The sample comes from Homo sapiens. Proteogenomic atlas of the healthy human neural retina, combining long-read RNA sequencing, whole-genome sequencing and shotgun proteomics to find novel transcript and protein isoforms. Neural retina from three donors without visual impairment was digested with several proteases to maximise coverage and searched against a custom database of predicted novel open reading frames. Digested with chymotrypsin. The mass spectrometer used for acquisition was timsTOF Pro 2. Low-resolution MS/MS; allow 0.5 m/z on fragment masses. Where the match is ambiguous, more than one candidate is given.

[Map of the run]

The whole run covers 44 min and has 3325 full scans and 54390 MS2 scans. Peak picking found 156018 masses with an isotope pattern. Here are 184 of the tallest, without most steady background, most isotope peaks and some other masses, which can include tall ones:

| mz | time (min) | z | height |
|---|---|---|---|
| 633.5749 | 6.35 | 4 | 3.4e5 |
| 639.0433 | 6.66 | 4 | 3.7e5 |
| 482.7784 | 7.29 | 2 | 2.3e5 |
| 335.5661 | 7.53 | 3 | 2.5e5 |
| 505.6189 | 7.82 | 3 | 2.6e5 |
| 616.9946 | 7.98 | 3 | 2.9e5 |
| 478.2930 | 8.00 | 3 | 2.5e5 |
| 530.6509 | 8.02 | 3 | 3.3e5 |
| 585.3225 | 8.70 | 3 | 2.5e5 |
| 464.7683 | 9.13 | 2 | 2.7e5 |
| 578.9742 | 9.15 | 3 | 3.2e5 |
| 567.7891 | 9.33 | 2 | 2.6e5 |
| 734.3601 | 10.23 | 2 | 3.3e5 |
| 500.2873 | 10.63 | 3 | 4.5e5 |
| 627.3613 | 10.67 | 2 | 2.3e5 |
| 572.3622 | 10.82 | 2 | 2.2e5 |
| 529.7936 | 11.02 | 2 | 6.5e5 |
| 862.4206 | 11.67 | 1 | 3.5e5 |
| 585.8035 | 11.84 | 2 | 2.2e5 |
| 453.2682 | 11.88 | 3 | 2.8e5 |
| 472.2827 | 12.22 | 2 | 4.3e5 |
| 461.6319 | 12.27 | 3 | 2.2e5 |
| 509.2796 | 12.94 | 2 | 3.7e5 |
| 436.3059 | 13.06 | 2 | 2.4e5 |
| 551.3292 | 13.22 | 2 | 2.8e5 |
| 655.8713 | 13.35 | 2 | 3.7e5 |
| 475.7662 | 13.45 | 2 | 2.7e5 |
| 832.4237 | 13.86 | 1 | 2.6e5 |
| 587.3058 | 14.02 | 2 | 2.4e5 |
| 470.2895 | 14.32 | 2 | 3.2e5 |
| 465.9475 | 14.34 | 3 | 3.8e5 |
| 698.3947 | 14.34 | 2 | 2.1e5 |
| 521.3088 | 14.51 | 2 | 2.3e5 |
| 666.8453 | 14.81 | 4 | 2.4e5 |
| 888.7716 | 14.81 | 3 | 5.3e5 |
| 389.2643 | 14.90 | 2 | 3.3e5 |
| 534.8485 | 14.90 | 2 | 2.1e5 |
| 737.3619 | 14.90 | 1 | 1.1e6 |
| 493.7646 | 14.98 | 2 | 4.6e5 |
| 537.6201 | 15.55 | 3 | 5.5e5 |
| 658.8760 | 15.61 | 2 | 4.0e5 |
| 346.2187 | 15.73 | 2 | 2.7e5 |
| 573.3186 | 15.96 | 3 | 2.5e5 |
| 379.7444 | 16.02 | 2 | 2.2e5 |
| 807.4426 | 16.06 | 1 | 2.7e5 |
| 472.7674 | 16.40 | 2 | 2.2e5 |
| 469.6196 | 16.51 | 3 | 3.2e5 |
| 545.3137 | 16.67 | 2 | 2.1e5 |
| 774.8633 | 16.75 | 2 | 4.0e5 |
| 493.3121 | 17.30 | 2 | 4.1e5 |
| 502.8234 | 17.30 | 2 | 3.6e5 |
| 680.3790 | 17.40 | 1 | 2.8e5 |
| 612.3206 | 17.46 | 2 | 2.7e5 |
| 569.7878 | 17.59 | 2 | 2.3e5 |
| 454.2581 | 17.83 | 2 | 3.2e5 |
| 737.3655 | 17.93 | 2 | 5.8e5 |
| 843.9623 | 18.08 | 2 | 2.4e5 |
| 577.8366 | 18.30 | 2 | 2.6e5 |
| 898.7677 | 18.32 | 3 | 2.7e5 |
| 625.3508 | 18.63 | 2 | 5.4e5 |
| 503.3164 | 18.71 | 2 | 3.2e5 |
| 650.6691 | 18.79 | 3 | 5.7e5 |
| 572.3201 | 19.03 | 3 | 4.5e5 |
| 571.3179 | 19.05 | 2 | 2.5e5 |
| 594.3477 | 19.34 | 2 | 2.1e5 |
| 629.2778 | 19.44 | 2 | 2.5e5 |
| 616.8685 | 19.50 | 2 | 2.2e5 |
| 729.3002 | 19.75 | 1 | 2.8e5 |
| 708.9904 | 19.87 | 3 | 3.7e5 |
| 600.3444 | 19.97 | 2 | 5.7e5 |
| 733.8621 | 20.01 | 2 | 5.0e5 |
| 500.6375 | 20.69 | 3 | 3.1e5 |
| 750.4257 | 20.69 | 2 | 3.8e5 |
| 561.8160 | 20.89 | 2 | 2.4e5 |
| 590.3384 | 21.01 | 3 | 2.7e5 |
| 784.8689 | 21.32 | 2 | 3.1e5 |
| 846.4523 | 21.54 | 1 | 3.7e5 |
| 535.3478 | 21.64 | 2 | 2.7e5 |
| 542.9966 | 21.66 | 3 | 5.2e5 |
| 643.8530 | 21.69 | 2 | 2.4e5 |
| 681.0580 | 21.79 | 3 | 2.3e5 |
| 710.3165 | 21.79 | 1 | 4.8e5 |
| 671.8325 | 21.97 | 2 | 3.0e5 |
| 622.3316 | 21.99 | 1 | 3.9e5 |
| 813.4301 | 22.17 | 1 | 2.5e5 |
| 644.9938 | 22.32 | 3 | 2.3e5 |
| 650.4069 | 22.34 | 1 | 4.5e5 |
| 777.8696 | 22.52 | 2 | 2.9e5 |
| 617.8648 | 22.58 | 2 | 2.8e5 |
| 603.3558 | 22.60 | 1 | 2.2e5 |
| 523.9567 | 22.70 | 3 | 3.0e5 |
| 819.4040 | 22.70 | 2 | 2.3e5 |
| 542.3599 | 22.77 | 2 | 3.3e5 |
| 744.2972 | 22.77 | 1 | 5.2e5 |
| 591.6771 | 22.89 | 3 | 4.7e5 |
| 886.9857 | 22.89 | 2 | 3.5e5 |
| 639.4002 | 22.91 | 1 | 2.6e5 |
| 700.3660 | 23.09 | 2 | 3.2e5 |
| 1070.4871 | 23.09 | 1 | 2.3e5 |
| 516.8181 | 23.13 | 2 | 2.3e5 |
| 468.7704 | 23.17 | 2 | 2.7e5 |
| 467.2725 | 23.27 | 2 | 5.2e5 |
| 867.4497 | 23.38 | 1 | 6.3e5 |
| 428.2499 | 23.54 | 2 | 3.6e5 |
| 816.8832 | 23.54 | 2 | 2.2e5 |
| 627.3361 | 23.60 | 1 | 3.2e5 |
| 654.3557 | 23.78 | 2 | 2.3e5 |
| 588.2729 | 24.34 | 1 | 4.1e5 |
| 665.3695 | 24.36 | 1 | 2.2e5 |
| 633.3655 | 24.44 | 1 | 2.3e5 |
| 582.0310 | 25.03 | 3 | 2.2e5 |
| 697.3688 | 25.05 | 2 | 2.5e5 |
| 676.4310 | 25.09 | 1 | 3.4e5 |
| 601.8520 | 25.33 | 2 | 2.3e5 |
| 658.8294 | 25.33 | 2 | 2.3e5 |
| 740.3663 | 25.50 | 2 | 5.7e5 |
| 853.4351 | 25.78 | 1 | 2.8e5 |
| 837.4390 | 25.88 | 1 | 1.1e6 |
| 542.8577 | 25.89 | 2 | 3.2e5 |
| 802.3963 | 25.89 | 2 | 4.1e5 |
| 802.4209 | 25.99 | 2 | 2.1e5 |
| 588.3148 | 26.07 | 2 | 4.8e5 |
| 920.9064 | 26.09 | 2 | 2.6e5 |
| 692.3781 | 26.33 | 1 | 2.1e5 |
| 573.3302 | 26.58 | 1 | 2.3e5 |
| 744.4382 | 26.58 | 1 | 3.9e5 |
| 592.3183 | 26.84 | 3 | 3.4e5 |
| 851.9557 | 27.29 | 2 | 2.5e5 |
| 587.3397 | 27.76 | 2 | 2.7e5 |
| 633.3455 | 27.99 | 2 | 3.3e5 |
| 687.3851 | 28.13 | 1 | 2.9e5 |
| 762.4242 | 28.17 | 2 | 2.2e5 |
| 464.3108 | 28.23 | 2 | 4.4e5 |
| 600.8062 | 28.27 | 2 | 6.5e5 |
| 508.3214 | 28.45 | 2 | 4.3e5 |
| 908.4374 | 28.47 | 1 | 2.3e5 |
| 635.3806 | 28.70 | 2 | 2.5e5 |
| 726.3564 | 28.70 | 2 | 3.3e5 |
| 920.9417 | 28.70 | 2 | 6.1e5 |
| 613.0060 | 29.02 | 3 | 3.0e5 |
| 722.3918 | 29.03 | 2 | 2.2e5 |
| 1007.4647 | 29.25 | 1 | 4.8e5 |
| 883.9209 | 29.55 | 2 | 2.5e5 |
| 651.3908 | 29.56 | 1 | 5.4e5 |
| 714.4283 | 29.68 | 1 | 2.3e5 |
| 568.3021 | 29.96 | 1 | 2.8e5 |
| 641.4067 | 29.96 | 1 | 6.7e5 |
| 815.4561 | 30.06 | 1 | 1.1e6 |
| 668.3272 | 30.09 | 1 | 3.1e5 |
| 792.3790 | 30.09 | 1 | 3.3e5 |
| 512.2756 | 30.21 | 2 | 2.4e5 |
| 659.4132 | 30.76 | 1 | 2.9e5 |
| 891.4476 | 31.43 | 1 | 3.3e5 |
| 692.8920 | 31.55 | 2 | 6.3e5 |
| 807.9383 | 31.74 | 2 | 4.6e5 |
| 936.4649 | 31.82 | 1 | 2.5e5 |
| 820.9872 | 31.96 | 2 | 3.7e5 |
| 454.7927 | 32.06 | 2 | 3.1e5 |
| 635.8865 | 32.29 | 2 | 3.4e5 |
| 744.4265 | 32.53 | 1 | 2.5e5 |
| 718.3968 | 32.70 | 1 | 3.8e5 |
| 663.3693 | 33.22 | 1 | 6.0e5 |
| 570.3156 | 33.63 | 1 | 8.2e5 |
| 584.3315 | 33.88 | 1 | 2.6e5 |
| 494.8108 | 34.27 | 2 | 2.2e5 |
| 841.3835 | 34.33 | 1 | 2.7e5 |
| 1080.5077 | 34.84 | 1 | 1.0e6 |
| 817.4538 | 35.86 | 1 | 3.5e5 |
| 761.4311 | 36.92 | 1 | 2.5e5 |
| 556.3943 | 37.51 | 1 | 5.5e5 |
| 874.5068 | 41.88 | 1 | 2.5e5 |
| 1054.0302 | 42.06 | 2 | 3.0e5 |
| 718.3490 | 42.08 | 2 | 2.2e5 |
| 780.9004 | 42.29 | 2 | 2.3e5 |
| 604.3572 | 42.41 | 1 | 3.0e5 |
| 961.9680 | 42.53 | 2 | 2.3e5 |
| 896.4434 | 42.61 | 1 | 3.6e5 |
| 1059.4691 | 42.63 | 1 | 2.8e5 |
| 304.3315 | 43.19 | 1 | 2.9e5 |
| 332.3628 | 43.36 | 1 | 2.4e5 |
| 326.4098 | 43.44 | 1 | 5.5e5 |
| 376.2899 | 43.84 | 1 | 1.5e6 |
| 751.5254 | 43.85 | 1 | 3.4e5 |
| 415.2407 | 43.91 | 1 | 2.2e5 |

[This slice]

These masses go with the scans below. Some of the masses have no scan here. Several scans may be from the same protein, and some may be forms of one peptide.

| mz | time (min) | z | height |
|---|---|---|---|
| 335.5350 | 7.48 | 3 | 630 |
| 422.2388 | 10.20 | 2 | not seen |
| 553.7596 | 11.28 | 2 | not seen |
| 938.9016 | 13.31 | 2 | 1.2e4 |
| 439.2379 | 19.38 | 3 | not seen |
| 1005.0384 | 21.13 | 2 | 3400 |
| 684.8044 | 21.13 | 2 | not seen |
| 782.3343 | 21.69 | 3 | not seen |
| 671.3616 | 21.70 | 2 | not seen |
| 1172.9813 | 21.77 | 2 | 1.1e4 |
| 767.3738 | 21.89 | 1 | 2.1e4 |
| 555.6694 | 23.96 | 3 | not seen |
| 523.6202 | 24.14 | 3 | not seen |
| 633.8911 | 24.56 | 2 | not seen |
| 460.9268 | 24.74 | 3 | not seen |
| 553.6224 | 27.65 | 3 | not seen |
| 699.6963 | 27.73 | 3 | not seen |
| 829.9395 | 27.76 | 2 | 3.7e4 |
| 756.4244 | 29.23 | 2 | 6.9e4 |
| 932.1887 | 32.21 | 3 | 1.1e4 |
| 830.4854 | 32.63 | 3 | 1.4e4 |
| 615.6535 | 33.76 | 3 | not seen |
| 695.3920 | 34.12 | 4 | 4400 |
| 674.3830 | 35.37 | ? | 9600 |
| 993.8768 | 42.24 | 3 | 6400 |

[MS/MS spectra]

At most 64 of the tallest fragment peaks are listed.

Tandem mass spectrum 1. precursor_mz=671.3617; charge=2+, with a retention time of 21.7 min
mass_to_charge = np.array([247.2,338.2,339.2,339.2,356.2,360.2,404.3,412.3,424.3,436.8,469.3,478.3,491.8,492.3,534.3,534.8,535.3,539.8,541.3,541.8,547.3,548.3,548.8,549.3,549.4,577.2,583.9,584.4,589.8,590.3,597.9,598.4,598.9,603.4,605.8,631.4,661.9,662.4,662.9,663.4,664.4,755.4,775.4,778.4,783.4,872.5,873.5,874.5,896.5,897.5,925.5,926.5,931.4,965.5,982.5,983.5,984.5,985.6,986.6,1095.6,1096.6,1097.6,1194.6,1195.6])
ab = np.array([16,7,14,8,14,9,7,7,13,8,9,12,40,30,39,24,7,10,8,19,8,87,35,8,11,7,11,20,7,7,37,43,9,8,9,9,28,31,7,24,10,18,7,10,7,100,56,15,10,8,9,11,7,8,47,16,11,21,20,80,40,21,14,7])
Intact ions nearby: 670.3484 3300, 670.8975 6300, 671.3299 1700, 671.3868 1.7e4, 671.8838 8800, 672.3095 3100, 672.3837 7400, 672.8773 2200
Explained peaks: y2+ 247.2, y3+ 360.2, b4+ 412.3, b7+ 778.4, b8+ 925.5, b9+ 982.5, b9++ 491.8, b10+ 1095.6, b10++ 548.3, b11+ 1194.6, b11++ 597.9, y5-NH3+ 547.3, y7-H2O+ 775.4, b9-NH3+ 965.5, precursor-H2O++ 662.4, b9+ isotope 983.5, b10+ isotope 1096.6, b11+ isotope 1195.6
Peptide candidates:
- AKVIHDNFGIVE - 0.99
Protein: Glyceraldehyde-3-phosphate dehydrogenase (GAPDH, P04406)

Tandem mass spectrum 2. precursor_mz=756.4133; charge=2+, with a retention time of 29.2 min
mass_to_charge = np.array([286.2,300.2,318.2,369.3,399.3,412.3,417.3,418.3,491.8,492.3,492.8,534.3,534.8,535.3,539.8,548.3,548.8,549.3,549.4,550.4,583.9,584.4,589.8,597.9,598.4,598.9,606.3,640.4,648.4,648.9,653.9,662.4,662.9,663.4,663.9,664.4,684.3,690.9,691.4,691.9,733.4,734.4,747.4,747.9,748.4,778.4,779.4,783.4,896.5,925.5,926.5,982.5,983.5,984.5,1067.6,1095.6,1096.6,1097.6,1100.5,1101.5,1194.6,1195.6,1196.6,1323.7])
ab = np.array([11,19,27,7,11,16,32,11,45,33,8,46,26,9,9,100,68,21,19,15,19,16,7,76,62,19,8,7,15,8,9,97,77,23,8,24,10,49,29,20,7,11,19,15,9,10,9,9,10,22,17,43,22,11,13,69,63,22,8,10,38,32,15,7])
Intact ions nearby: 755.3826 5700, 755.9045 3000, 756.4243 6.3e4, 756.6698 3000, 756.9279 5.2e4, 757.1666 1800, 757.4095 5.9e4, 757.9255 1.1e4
Against scan 1, the neutral mass is about 170.10 Da heavier. The peaks in common include scan 1's b7+, b8+, b9+, b9++, b10+, b10++, b11+ and b11++. Shifted by that mass: scan 1's y2+ to 417.3 (y4+ here).
Explained peaks: y3+ 318.2, y4+ 417.3, y7+ 734.4, y10+ 1100.5, b4+ 412.3, b5+ 549.3, b6+ 664.4, b7+ 778.4, b8+ 925.5, b9+ 982.5, b9++ 491.8, b10+ 1095.6, b10++ 548.3, b11+ 1194.6, b11++ 597.9, b12+ 1323.7, b12++ 662.4, b13++ 690.9, y3-H2O+ 300.2, y4-H2O+ 399.3, a10+ 1067.6, precursor-H2O++ 747.4, y4+ isotope 418.3, b9+ isotope 983.5, b11+ isotope 1195.6
Peptide candidates:
- AKVIHDNFGIVEGL - 0.99
Protein: Glyceraldehyde-3-phosphate dehydrogenase (GAPDH, P04406)

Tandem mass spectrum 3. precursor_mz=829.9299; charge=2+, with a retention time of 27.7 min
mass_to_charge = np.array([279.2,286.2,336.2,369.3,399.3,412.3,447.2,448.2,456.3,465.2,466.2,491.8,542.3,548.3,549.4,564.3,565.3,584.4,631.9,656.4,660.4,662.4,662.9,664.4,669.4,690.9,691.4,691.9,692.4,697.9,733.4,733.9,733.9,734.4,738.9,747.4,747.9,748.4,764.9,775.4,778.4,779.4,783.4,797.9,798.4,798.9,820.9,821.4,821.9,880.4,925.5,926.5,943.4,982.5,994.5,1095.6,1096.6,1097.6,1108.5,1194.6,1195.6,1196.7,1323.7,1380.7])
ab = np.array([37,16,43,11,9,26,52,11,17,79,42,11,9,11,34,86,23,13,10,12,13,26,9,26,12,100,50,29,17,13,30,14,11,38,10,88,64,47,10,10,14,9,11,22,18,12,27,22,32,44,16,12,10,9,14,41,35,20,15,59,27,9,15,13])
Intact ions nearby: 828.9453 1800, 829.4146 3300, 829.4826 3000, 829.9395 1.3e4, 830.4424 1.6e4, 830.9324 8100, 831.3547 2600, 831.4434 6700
Relative to scan 2, this peptide measures about 147.03 Da heavier. Recurring here: that scan's b9+, b9++, b10+, b10++, b11+, b12+, b12++ and b13++. Shifted by that mass: scan 2's y3+ to 465.2 (y4+ here), y4+ to 564.3 (y5+ here).
Explained peaks: y2+ 279.2, y3+ 336.2, y4+ 465.2, y5+ 564.3, y7+ 734.4, b4+ 412.3, b5+ 549.4, b6+ 664.4, b7+ 778.4, b8+ 925.5, b9+ 982.5, b9++ 491.8, b10+ 1095.6, b10++ 548.3, b11+ 1194.6, b12+ 1323.7, b12++ 662.4, b13+ 1380.7, b13++ 690.9, b14++ 747.4, y4-H2O+ 447.2, y6-NH3+ 660.4, precursor-H2O++ 820.9, y4-H2O+ isotope 448.2, y5+ isotope 565.3, b7+ isotope 779.4, b8+ isotope 926.5, b10+ isotope 1096.6, b11+ isotope 1195.6
Peptide candidates:
- AKVIHDNFGIVEGLM(ox) - 0.99
Protein: Glyceraldehyde-3-phosphate dehydrogenase (GAPDH, P04406)

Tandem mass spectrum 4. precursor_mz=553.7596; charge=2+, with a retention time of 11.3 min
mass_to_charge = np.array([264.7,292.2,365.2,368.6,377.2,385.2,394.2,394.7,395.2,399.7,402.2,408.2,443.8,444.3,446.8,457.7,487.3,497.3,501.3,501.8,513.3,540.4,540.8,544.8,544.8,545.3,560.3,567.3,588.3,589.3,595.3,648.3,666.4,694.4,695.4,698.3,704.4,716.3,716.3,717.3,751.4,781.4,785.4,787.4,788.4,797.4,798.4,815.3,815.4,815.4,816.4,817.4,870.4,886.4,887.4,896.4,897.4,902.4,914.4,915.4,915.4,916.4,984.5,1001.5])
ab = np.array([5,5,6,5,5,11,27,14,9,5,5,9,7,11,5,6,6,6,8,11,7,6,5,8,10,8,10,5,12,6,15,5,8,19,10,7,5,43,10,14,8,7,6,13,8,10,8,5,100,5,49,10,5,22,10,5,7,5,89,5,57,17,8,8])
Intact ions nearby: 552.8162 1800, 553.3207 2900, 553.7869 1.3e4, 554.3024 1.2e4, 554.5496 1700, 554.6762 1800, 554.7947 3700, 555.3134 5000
Explained peaks: y3+ 292.2, y7+ 785.4, y8+ 886.4, y8++ 443.8, b5+ 588.3, b6+ 716.3, b7+ 815.4, b7++ 408.2, b8+ 914.4, b9+ 1001.5, b6-H2O+ 698.3, b7-H2O+ 797.4, b8-H2O+ 896.4, b8-NH3+ 897.4, b9-NH3+ 984.5, a5+ 560.3, a7+ 787.4, precursor-H2O++ 544.8, b5+ isotope 589.3, y8+ isotope 887.4, b8+ isotope 915.4
Peptide candidates:
- GYTEHQVVSS - 0.99
Protein: Glyceraldehyde-3-phosphate dehydrogenase (GAPDH, P04406)

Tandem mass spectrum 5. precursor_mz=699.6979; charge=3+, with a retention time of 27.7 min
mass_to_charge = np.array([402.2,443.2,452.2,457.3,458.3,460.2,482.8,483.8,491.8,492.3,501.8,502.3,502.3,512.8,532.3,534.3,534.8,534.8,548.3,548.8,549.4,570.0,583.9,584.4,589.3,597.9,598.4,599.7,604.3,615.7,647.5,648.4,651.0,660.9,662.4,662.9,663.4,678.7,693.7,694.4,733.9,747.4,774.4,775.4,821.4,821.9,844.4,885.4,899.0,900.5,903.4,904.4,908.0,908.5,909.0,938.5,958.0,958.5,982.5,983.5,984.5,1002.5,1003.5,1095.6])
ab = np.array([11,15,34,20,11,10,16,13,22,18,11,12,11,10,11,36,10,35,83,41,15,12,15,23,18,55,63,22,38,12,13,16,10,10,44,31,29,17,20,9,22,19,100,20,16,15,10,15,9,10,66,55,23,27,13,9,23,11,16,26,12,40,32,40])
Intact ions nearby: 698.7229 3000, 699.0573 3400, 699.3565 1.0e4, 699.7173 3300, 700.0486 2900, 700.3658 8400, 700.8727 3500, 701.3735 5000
Compared with scan 3, the neutral mass is about 438.23 Da heavier. Recurring here: scan 3's b9+, b9++, b10+, b10++, b12++ and b14++. Moved by the same mass: that scan's y3+ to 774.4 (y7+ here), y4+ to 903.4 (y8+ here), y5+ to 1002.5 (y9+ here).
Explained peaks: y4+ 457.3, y5+ 604.3, y7+ 774.4, y8+ 903.4, y8++ 452.2, y9+ 1002.5, y9++ 501.8, b9+ 982.5, b9++ 491.8, b10+ 1095.6, b10++ 548.3, b11++ 597.9, b12++ 662.4, b14++ 747.4, y8-H2O+ 885.4, b5-NH3+ 532.3, b8-NH3+ 908.5, precursor-H2O+++ 693.7, y7+ isotope 775.4, y9+ isotope 1003.5
Peptide candidates:
- AKVIHDNFGIVEGLM(ox)TTVH - 0.90
Protein: Glyceraldehyde-3-phosphate dehydrogenase (GAPDH, P04406)

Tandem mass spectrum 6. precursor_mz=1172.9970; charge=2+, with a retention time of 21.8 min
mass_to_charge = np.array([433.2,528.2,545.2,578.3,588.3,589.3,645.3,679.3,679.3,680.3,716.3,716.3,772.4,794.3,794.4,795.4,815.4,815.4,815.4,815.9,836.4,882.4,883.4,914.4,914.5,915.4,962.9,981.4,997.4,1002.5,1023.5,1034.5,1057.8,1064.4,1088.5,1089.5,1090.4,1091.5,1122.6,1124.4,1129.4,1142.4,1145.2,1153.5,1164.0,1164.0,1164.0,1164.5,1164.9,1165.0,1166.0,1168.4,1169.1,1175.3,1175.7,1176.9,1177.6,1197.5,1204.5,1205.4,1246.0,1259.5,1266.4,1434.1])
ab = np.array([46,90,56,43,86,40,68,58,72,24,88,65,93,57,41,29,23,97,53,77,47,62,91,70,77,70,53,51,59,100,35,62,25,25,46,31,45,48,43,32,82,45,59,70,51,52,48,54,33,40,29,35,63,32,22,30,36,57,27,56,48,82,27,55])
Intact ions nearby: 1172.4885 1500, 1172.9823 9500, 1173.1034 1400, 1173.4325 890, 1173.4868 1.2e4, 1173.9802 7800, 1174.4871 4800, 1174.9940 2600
Compared with scan 4, the neutral mass is about 1238.47 Da heavier. Recurring here: scan 4's b5+, b6+, b7+ and b8+.
Explained peaks: y5+ 578.3, y6+ 679.3, y7+ 794.3, y10+ 1142.4, b5+ 588.3, b6+ 716.3, b7+ 815.4, b8+ 914.5, b10+ 1088.5, b4-H2O+ 433.2, precursor-H2O++ 1164.0, b5+ isotope 589.3, y6+ isotope 680.3, b10+ isotope 1089.5
Peptide candidates:
- GYTEHQVVSSDFNSDTHSSTF - 0.99
Protein: Glyceraldehyde-3-phosphate dehydrogenase (GAPDH, P04406)

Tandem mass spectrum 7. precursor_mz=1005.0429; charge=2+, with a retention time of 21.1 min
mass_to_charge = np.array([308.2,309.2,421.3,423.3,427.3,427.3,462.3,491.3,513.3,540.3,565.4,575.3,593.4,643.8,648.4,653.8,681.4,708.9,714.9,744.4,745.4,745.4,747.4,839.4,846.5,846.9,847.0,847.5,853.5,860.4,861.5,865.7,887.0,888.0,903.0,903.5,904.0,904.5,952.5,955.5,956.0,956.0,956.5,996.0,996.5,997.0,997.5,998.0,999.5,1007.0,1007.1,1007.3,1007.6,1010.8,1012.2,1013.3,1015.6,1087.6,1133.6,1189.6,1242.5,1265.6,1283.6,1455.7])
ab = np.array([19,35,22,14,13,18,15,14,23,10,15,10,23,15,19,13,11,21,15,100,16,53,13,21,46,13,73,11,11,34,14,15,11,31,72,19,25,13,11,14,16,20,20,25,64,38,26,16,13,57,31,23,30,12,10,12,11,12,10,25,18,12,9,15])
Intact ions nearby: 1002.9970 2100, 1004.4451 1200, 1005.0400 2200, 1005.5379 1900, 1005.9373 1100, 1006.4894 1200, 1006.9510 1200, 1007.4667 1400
Explained peaks: y7+ 744.4, y13++ 708.9, y17++ 887.0, y18++ 955.5, b3+ 308.2, b4+ 421.3, b6+ 593.4, b12+ 1265.6, b17++ 846.5, b18++ 903.0, b6-H2O+ 575.3, b11-NH3+ 1133.6, a6+ 565.4, precursor-H2O++ 996.5, precursor-NH3++ 997.0, y7+ isotope 745.4
Peptide candidates:
- VHAITATQKTVDGPSGKLW - 0.99
Protein: Glyceraldehyde-3-phosphate dehydrogenase (GAPDH, P04406)

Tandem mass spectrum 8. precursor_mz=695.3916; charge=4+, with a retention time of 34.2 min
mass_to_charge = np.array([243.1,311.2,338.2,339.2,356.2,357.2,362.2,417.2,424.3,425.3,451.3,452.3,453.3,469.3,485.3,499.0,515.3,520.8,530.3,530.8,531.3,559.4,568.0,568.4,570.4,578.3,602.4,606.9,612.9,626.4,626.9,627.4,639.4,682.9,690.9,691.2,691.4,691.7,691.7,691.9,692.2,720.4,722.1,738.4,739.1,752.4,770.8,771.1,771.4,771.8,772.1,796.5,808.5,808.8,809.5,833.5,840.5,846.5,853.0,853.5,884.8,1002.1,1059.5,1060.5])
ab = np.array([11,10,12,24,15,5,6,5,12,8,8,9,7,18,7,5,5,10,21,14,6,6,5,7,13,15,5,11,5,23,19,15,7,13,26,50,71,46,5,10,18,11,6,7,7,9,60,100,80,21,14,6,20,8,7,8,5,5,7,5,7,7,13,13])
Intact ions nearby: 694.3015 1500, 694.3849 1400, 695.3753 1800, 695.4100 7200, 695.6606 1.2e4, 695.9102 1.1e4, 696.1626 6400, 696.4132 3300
Explained peaks: y7+ 720.4, y8+ 833.5, y8++ 417.2, y10+ 1059.5, y24+++ 771.1, y25+++ 808.8, b2+ 243.1, b3+ 356.2, b4+ 469.3, b3-H2O+ 338.2, b3-NH3+ 339.2, b4-H2O+ 451.3, b4-NH3+ 452.3, precursor-H2O++++ 691.2
Peptide candidates:
- QNIIPASTGAAKAVGKVIPELNGKLTGM - 0.90
Protein: Glyceraldehyde-3-phosphate dehydrogenase (GAPDH, P04406)

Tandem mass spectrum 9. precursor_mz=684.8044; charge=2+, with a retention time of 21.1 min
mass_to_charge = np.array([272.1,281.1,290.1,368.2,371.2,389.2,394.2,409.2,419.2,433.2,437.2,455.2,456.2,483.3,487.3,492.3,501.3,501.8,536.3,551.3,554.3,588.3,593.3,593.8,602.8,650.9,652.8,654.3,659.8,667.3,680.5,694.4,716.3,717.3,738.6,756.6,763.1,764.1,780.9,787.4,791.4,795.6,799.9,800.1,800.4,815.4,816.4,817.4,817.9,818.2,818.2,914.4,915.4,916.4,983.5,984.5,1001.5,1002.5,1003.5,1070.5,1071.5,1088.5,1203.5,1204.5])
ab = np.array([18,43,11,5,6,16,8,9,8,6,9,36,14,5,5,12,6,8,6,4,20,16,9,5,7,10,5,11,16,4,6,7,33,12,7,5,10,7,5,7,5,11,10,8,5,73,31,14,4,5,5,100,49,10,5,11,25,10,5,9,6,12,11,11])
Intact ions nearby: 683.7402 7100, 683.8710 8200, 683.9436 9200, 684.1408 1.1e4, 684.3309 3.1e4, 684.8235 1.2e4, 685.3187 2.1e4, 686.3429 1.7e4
Compared with scan 4, this peptide measures about 262.09 Da heavier. Recurring here: that scan's b5+, b6+, b7+, b8+ and b9+. Moved by the same mass: that scan's y3+ to 554.3 (y5+ here).
Explained peaks: y2+ 281.1, y3+ 368.2, y4+ 455.2, y5+ 554.3, b5+ 588.3, b6+ 716.3, b7+ 815.4, b8+ 914.4, b9+ 1001.5, b9++ 501.3, b10+ 1088.5, b11+ 1203.5, y4-H2O+ 437.2, y5-H2O+ 536.3, b4-H2O+ 433.2, b9-H2O+ 983.5, b9-NH3+ 984.5, b10-H2O+ 1070.5, a7+ 787.4, y4+ isotope 456.2, b6+ isotope 717.3, b7+ isotope 816.4, b8+ isotope 915.4, b9+ isotope 1002.5
Peptide candidates:
- GYTEHQVVSSDF - 0.99
Protein: Glyceraldehyde-3-phosphate dehydrogenase (GAPDH, P04406)

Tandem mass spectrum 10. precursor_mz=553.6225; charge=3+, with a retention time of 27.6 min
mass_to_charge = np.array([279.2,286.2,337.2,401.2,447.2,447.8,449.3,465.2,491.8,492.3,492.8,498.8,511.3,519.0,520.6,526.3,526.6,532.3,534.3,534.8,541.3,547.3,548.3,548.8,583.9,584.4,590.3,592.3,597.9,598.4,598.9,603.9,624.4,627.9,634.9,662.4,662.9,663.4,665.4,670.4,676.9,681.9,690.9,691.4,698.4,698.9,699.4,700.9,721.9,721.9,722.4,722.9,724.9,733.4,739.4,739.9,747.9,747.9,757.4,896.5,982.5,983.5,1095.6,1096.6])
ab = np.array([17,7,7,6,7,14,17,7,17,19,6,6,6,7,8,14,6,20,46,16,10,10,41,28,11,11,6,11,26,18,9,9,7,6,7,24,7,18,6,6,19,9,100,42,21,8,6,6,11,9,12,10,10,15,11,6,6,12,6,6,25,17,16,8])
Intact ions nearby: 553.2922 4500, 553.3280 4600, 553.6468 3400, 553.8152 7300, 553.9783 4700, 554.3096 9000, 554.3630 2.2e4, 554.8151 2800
Same neutral mass as scan 3, in a different charge state and at about the same time. Recurring here: that scan's b9+, b9++, b10+, b10++, b12++, b13++, y2+ and y4+.
Explained peaks: y2+ 279.2, y4+ 465.2, y11++ 624.4, b9+ 982.5, b9++ 491.8, b10+ 1095.6, b10++ 548.3, b11++ 597.9, b12++ 662.4, b13++ 690.9, y4-H2O+ 447.2, b5-NH3+ 532.3, b13-H2O++ 681.9, b9+ isotope 983.5, b10+ isotope 1096.6
Peptide candidates:
- AKVIHDNFGIVEGLM(ox) - 0.90
Protein: Glyceraldehyde-3-phosphate dehydrogenase (GAPDH, P04406)

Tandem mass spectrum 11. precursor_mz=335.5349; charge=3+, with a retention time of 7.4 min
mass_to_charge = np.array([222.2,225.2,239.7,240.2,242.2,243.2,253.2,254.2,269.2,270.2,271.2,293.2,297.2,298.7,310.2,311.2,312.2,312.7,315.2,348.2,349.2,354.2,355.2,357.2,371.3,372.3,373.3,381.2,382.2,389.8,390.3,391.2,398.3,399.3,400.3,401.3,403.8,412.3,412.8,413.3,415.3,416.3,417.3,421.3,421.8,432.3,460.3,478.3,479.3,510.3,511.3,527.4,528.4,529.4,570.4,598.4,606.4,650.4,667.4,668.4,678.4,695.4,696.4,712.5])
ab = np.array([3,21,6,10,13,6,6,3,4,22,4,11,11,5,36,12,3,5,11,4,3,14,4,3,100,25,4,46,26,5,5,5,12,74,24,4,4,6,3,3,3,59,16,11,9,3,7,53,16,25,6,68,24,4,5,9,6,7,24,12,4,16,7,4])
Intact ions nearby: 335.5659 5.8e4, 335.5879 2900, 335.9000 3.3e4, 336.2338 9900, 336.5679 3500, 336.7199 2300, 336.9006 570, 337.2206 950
Explained peaks: y2+ 310.2, y3+ 381.2, y4+ 478.3, y4++ 239.7, b2+ 270.2, b3+ 399.3, b4+ 527.4, b5++ 312.7, b6+ 695.4, b6++ 348.2, b7++ 412.3, y2-NH3+ 293.2, b2-NH3+ 253.2, a2+ 242.2, a3+ 371.3, b3+ isotope 400.3, y4+ isotope 479.3, b4+ isotope 528.4, b6+ isotope 696.4
Peptide candidates:
- RLEKPAKY - 0.99
Protein: Glyceraldehyde-3-phosphate dehydrogenase (GAPDH, P04406)

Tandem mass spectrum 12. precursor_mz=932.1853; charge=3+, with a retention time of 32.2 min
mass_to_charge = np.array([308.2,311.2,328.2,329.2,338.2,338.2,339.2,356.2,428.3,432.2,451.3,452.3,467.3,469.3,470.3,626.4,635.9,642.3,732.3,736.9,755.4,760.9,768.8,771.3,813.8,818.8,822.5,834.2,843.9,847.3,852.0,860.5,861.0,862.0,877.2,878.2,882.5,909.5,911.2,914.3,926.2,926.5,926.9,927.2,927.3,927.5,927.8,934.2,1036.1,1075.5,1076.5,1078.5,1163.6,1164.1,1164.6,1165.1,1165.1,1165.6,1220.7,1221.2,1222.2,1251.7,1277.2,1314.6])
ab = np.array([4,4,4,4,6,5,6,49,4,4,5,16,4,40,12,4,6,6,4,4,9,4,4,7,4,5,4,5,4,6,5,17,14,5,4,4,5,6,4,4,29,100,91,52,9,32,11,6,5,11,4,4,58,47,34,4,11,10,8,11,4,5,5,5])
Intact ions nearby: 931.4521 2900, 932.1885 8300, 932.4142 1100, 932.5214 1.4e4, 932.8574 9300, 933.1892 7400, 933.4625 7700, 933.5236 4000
Compared with scan 8, this peptide measures about 16.00 Da heavier. Recurring here: scan 8's b3+ and b4+. Moved by the same mass: scan 8's y10+ to 1075.5.
Explained peaks: y10+ 1075.5, y14++ 736.9, y21++ 1036.1, y24++ 1163.6, y25++ 1220.7, b3+ 356.2, b4+ 469.3, b9+ 882.5, b18++ 860.5, b3-H2O+ 338.2, b3-NH3+ 339.2, b4-H2O+ 451.3, b4-NH3+ 452.3, a3+ 328.2, precursor-H2O+++ 926.5, b4+ isotope 470.3, y10+ isotope 1076.5
Peptide candidates:
- QNIIPASTGAAKAVGKVIPELNGKLTGM(ox) - 0.90
Protein: Glyceraldehyde-3-phosphate dehydrogenase (GAPDH, P04406)

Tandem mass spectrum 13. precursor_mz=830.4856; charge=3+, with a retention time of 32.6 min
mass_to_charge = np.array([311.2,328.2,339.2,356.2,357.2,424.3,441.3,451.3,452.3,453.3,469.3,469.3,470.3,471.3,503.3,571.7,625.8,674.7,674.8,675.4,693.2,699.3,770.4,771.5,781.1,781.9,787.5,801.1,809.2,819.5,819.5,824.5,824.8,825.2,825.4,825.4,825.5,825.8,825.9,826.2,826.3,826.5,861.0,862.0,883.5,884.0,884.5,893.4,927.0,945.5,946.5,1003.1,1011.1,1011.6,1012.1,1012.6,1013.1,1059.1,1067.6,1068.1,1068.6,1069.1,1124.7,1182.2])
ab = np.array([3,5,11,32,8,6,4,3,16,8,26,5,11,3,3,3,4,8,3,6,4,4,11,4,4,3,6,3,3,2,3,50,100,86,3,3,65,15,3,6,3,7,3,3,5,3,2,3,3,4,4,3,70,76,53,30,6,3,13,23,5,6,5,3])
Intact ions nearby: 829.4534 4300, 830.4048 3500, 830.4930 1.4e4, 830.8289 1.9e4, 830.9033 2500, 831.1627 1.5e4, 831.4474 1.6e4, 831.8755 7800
Compared with scan 8, the neutral mass is about 289.10 Da lighter. The peaks in common include scan 8's b3+ and b4+. Shifted by that mass: scan 8's y10+ to 770.4 (y7+ here).
Explained peaks: y7+ 770.4, y19++ 927.0, y21++ 1011.6, y22++ 1068.1, b3+ 356.2, b4+ 469.3, b8+ 825.5, b3-NH3+ 339.2, b4-H2O+ 451.3, b4-NH3+ 452.3, a3+ 328.2, precursor-H2O+++ 824.8, b3+ isotope 357.2, y7+ isotope 771.5
Peptide candidates:
- QNIIPASTGAAKAVGKVIPELNGKL - 0.90
Protein: Glyceraldehyde-3-phosphate dehydrogenase (GAPDH, P04406)

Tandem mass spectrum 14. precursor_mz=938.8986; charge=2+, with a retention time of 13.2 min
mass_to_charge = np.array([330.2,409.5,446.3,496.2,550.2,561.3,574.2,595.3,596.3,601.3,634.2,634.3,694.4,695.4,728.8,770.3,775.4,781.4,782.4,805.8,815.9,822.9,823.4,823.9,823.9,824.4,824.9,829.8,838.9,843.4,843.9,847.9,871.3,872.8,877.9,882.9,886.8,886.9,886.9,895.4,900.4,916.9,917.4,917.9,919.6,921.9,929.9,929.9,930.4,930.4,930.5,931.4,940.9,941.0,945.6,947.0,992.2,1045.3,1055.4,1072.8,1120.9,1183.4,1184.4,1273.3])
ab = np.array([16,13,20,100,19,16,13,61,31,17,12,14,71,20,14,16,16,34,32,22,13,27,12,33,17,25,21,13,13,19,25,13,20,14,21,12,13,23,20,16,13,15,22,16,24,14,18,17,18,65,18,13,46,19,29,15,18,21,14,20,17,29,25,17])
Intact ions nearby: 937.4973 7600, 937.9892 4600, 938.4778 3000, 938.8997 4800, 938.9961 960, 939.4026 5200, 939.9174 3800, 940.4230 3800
Explained peaks: y3+ 330.2, y11+ 1183.4, y15++ 823.9, b4+ 496.2, b5+ 595.3, b6+ 694.4, b7+ 781.4, precursor-H2O++ 929.9, b5+ isotope 596.3, b6+ isotope 695.4, y11+ isotope 1184.4
Peptide candidates:
- TEHQVVSSDFNSDTHSS - 0.70
Protein: Glyceraldehyde-3-phosphate dehydrogenase (GAPDH, P04406), if the peptide is right

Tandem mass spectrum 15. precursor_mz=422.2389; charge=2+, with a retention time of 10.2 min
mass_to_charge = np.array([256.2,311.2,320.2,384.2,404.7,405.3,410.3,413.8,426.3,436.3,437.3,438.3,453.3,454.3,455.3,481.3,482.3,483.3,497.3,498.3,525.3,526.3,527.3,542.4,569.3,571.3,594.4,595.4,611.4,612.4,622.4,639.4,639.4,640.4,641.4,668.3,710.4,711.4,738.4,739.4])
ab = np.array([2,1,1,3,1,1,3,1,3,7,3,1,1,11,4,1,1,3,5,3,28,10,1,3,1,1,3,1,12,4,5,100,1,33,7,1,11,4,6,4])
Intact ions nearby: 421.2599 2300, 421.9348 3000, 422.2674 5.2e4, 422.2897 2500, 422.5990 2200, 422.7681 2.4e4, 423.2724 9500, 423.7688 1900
Explained peaks: b4+ 454.3, b5+ 525.3, b6+ 639.4, b7+ 738.4, b4-H2O+ 436.3, b6-NH3+ 622.4, a4+ 426.3, a5+ 497.3, a6+ 611.4, a7+ 710.4, b4+ isotope 455.3, b5+ isotope 526.3, b7+ isotope 739.4
Peptide candidates:
- RVPTANVS - 0.99
Protein: Glyceraldehyde-3-phosphate dehydrogenase (GAPDH, P04406)

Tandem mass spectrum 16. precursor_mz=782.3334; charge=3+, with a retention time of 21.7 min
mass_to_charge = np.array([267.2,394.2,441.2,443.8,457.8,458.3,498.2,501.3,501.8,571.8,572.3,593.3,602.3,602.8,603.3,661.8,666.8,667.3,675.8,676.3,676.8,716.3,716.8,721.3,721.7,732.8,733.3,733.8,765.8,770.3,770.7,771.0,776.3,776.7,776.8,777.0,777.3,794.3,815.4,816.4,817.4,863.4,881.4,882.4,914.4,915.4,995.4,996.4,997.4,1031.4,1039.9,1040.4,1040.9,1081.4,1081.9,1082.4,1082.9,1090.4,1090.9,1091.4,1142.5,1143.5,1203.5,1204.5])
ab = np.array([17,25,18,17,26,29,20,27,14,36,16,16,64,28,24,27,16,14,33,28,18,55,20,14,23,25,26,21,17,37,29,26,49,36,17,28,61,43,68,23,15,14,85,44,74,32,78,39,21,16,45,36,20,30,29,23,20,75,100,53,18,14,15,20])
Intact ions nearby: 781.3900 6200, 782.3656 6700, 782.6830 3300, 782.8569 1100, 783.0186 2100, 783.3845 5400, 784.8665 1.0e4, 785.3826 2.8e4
Same neutral mass as scan 6, in a different charge state and at about the same time. Shared peaks include scan 6's b8+, y7+ and y10+.
Explained peaks: y2+ 267.2, y4+ 441.2, y7+ 794.3, y8+ 881.4, y9+ 995.4, y9++ 498.2, y10+ 1142.5, y10++ 571.8, y14++ 765.8, b8+ 914.4, b8++ 457.8, b9++ 501.3, b11+ 1203.5, b11++ 602.3, b12++ 675.8, b13++ 732.8, b19++ 1039.9, b20++ 1090.9, y8-H2O+ 863.4, b11-H2O++ 593.3, b12-H2O++ 666.8, b20-H2O++ 1081.4, b6+ or y13++ 716.3, b7+ or y15++ 815.4, y8+ isotope 882.4, b8+ isotope 915.4, y10+ isotope 1143.5
Peptide candidates:
- GYTEHQVVSSDFNSDTHSSTF - 0.99
Protein: Glyceraldehyde-3-phosphate dehydrogenase (GAPDH, P04406)

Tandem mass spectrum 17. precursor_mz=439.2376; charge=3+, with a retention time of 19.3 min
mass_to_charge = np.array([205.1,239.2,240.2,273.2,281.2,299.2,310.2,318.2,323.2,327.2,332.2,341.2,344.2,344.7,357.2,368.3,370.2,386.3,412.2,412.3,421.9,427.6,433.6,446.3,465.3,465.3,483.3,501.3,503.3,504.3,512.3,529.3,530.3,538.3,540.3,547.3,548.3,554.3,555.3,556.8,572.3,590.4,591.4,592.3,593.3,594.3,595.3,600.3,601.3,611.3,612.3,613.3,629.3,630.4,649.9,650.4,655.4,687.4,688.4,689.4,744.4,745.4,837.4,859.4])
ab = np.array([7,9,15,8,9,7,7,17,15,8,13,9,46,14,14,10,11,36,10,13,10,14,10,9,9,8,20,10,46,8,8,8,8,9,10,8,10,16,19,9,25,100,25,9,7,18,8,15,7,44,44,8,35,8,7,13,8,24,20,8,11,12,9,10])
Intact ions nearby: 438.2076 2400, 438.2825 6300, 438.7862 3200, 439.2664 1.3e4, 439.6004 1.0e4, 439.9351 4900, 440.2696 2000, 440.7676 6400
Explained peaks: y1+ 205.1, y2+ 318.2, y3+ 446.3, y4+ 503.3, y5+ 590.4, y6+ 687.4, y6++ 344.2, y7+ 744.4, y8+ 859.4, y11++ 594.3, b5+ 572.3, b6+ 629.3, b2-H2O+ 239.2, b2-NH3+ 240.2, b3-NH3+ 341.2, b5-H2O+ 554.3, b5-NH3+ 555.3, b6-H2O+ 611.3, b11-H2O++ 547.3, precursor-H2O+++ 433.6, y4+ isotope 504.3, y5+ isotope 591.4, b6+ isotope 630.4
Peptide candidates:
- QKTVDGPSGKLW - 0.99
Protein: Glyceraldehyde-3-phosphate dehydrogenase (GAPDH, P04406)

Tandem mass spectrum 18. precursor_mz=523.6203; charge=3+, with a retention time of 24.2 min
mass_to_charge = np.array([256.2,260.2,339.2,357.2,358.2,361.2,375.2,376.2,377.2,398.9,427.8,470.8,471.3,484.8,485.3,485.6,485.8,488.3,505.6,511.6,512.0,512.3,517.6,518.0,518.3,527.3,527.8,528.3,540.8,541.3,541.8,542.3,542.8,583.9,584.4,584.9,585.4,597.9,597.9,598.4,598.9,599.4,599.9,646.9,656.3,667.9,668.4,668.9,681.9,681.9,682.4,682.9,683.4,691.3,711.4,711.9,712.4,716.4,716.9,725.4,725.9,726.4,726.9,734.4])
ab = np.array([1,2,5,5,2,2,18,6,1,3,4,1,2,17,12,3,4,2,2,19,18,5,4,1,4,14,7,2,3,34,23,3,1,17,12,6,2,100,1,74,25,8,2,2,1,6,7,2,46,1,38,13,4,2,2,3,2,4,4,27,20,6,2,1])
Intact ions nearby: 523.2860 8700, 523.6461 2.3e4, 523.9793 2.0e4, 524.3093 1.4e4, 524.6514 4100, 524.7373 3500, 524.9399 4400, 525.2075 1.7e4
Explained peaks: y4+ 375.2, b8++ 427.8, b9++ 484.8, b10++ 541.3, b11++ 597.9, b13++ 681.9, b14++ 725.4, y4+ isotope 376.2
Peptide candidates:
- RDGRGALQNIIPAST - 0.99
Protein: Glyceraldehyde-3-phosphate dehydrogenase (GAPDH, P04406)

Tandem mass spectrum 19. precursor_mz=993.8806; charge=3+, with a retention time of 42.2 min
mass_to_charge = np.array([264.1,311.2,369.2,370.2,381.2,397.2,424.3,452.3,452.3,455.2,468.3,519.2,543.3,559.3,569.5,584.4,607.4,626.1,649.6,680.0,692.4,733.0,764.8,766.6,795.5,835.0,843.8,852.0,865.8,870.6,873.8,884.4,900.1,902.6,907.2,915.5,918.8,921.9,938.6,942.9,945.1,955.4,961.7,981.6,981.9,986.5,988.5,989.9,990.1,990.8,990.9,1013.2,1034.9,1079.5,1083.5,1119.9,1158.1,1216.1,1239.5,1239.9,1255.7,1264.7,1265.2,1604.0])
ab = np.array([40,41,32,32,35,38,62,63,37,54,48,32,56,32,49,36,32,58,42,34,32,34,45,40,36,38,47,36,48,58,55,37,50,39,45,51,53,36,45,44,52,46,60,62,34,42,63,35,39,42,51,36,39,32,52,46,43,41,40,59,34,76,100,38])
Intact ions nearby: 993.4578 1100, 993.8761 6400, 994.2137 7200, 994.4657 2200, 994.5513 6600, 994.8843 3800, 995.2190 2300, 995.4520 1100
Explained peaks: y9+ 938.6, y25++ 1216.1, y26++ 1265.2, b4+ 452.3, b17++ 795.5, b18++ 852.0, a3+ 311.2
Peptide candidates:
- (pyro)-QNIIPASTGAAKAVGKVIPELNGKLTGMAF - 0.60
Protein: Glyceraldehyde-3-phosphate dehydrogenase (GAPDH, P04406), if the peptide is right

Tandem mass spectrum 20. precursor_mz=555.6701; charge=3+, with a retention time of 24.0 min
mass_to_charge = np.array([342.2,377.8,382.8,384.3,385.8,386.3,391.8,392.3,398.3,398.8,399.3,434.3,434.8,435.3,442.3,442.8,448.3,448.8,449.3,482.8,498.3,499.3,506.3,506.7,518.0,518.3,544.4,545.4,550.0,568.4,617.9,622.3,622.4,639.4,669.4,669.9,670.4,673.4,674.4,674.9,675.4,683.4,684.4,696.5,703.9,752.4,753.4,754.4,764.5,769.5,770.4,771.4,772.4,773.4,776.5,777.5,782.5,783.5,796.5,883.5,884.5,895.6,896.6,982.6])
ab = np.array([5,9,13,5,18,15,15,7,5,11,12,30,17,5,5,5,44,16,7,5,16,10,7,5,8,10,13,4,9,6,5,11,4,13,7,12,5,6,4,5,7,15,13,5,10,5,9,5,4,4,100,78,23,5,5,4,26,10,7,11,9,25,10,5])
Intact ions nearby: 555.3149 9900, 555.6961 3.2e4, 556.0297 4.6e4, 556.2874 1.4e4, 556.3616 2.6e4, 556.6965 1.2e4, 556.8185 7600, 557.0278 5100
Explained peaks: y5+ 544.4, y6+ 673.4, y7+ 770.4, y7++ 385.8, y8+ 883.5, y8++ 442.3, y9+ 982.6, y13++ 669.4, b5+ 399.3, b6+ 498.3, b8+ 683.4, b8++ 342.2, b9+ 782.5, b9++ 391.8, b10+ 895.6, b10++ 448.3, b13++ 617.9, b14++ 674.9, y7-H2O+ 752.4, y7-NH3+ 753.4, b9-H2O+ 764.5, b9-H2O++ 382.8, precursor-H2O+++ 550.0, y5+ isotope 545.4, y7-NH3+ isotope 754.4, b9+ isotope 783.5, b10+ isotope 896.6
Peptide candidates:
- GAAKAVGKVIPELNGKL - 0.99
Protein: Glyceraldehyde-3-phosphate dehydrogenase (GAPDH, P04406)

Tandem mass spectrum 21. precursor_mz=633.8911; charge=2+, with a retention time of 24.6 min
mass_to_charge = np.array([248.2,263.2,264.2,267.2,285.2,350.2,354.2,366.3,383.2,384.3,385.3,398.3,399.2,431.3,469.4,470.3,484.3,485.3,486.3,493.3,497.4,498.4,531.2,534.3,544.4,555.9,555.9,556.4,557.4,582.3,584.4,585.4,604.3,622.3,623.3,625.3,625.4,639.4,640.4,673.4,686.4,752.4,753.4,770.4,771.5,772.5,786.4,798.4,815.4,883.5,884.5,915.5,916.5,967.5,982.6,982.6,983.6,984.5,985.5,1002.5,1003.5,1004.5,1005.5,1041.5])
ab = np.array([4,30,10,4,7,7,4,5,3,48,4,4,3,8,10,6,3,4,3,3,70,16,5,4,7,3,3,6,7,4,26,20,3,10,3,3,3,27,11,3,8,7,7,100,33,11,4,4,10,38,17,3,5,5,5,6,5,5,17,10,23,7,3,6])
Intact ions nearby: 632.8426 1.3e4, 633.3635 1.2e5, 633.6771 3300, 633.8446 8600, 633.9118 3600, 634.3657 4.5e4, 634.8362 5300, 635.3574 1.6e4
Relative to scan 20, the neutral mass is about 398.22 Da lighter. Shared peaks include scan 20's y5+, y6+, y7+, y8+ and y9+. Shifted by that mass: scan 20's b8+ to 285.2 (b3+ here), b9+ to 384.3 (b4+ here), b10+ to 497.4 (b5+ here).
Explained peaks: y4+ 431.3, y5+ 544.4, y6+ 673.4, y7+ 770.4, y8+ 883.5, y9+ 982.6, y10++ 555.9, y11++ 584.4, b3+ 285.2, b4+ 384.3, b5+ 497.4, y7-H2O+ 752.4, b3-H2O+ 267.2, b4-H2O+ 366.3, a5+ 469.4, b4+ isotope 385.3, b5+ isotope 498.4, y7+ isotope 771.5, y8+ isotope 884.5
Peptide candidates:
- VGKVIPELNGKL - 0.99
Protein: Glyceraldehyde-3-phosphate dehydrogenase (GAPDH, P04406)

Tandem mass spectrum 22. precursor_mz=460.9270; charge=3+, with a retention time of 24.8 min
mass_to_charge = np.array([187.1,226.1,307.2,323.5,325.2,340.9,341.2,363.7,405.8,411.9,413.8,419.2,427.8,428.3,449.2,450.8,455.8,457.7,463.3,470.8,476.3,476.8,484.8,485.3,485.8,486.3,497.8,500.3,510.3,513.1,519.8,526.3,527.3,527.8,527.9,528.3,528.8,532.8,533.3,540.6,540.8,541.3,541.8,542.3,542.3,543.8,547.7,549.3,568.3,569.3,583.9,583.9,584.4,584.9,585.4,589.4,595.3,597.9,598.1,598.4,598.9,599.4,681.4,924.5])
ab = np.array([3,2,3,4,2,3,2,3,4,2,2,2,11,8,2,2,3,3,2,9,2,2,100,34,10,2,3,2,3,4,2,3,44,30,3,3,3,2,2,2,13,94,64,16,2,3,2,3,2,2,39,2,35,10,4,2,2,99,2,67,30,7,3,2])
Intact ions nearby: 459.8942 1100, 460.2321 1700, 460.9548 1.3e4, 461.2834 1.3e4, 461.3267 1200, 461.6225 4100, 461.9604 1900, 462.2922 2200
Compared with scan 18, this peptide measures about 188.08 Da lighter. The peaks in common include scan 18's b8++, b9++, b10++ and b11++. Moved by the same mass: that scan's y4+ to 187.1 (y2+ here).
Explained peaks: y2+ 187.1, y5+ 527.3, b4+ 485.3, b6++ 307.2, b7++ 363.7, b8++ 427.8, b9++ 484.8, b10++ 541.3, b11++ 597.9, y5-NH3+ 510.3, b6-H2O+ 595.3
Peptide candidates:
- RDGRGALQNIIPA - 0.99
Protein: Glyceraldehyde-3-phosphate dehydrogenase (GAPDH, P04406)

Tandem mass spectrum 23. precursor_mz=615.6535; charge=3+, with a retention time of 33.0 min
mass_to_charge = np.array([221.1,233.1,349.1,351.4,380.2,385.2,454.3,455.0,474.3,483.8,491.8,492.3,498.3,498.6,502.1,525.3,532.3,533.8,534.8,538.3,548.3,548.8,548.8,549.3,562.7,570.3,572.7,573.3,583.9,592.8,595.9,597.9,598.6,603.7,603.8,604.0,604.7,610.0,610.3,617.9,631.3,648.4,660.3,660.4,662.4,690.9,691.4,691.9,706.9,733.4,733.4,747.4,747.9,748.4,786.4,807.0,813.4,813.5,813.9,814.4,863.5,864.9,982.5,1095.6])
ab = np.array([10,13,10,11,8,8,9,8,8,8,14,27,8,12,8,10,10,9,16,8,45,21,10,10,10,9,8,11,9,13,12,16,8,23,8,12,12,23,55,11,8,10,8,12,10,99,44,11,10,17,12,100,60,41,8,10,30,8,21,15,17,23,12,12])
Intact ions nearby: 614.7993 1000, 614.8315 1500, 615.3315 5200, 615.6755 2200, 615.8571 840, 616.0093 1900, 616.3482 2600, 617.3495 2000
Relative to scan 2, this peptide measures about 333.13 Da heavier. Recurring here: scan 2's b9+, b9++, b10+, b10++, b11++, b12++ and b13++.
Explained peaks: y2+ 221.1, b9+ 982.5, b9++ 491.8, b10+ 1095.6, b10++ 548.3, b11++ 597.9, b12++ 662.4, b13++ 690.9, b14++ 747.4, b5-NH3+ 532.3, y8+ or b16++ 863.5, precursor-H2O+++ 610.0
Peptide candidates:
- AKVIHDNFGIVEGLMTT - 0.99
Protein: Glyceraldehyde-3-phosphate dehydrogenase (GAPDH, P04406)

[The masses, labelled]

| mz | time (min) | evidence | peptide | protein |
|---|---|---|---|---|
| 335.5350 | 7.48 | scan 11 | RLEKPAKY | GAPDH |
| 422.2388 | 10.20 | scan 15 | RVPTANVS | GAPDH |
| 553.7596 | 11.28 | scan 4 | GYTEHQVVSS | GAPDH |
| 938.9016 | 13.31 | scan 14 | TEHQVVSSDFNSDTHSS (uncertain) | GAPDH, if the peptide is right |
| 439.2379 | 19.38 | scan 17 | QKTVDGPSGKLW | GAPDH |
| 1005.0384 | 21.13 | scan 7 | VHAITATQKTVDGPSGKLW | GAPDH |
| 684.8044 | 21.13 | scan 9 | GYTEHQVVSSDF | GAPDH |
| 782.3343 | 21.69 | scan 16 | GYTEHQVVSSDFNSDTHSSTF | GAPDH |
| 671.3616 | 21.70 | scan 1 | AKVIHDNFGIVE | GAPDH |
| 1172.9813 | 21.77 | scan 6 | GYTEHQVVSSDFNSDTHSSTF | GAPDH |
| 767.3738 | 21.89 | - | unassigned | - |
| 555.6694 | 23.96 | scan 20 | GAAKAVGKVIPELNGKL | GAPDH |
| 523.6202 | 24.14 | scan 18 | RDGRGALQNIIPAST | GAPDH |
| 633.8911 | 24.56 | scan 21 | VGKVIPELNGKL | GAPDH |
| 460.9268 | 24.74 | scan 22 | RDGRGALQNIIPA | GAPDH |
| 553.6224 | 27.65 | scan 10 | AKVIHDNFGIVEGLM(ox) | GAPDH |
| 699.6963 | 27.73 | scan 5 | AKVIHDNFGIVEGLM(ox)TTVH | GAPDH |
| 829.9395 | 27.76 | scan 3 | AKVIHDNFGIVEGLM(ox) | GAPDH |
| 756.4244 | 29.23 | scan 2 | AKVIHDNFGIVEGL | GAPDH |
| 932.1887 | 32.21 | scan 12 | QNIIPASTGAAKAVGKVIPELNGKLTGM(ox) | GAPDH |
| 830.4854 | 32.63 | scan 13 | QNIIPASTGAAKAVGKVIPELNGKL | GAPDH |
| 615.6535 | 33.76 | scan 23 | AKVIHDNFGIVEGLMTT | GAPDH |
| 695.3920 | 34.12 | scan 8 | QNIIPASTGAAKAVGKVIPELNGKLTGM | GAPDH |
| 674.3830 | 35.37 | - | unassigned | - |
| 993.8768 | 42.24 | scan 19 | (pyro)-QNIIPASTGAAKAVGKVIPELNGKLTGMAF (uncertain) | GAPDH, if the peptide is right |

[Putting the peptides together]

- Scans 1, 2, 3, 4, 5, 6, 7, 8, 9, 10, 11, 12, 13, 15, 16, 17, 18, 20, 21, 22 and 23: 18 peptides of Glyceraldehyde-3-phosphate dehydrogenase (GAPDH, P04406). These scans cover residues 161-231, 234-241, 248-255 and 275-295 of its 335 residues. Scans 14 and 19 may belong here too.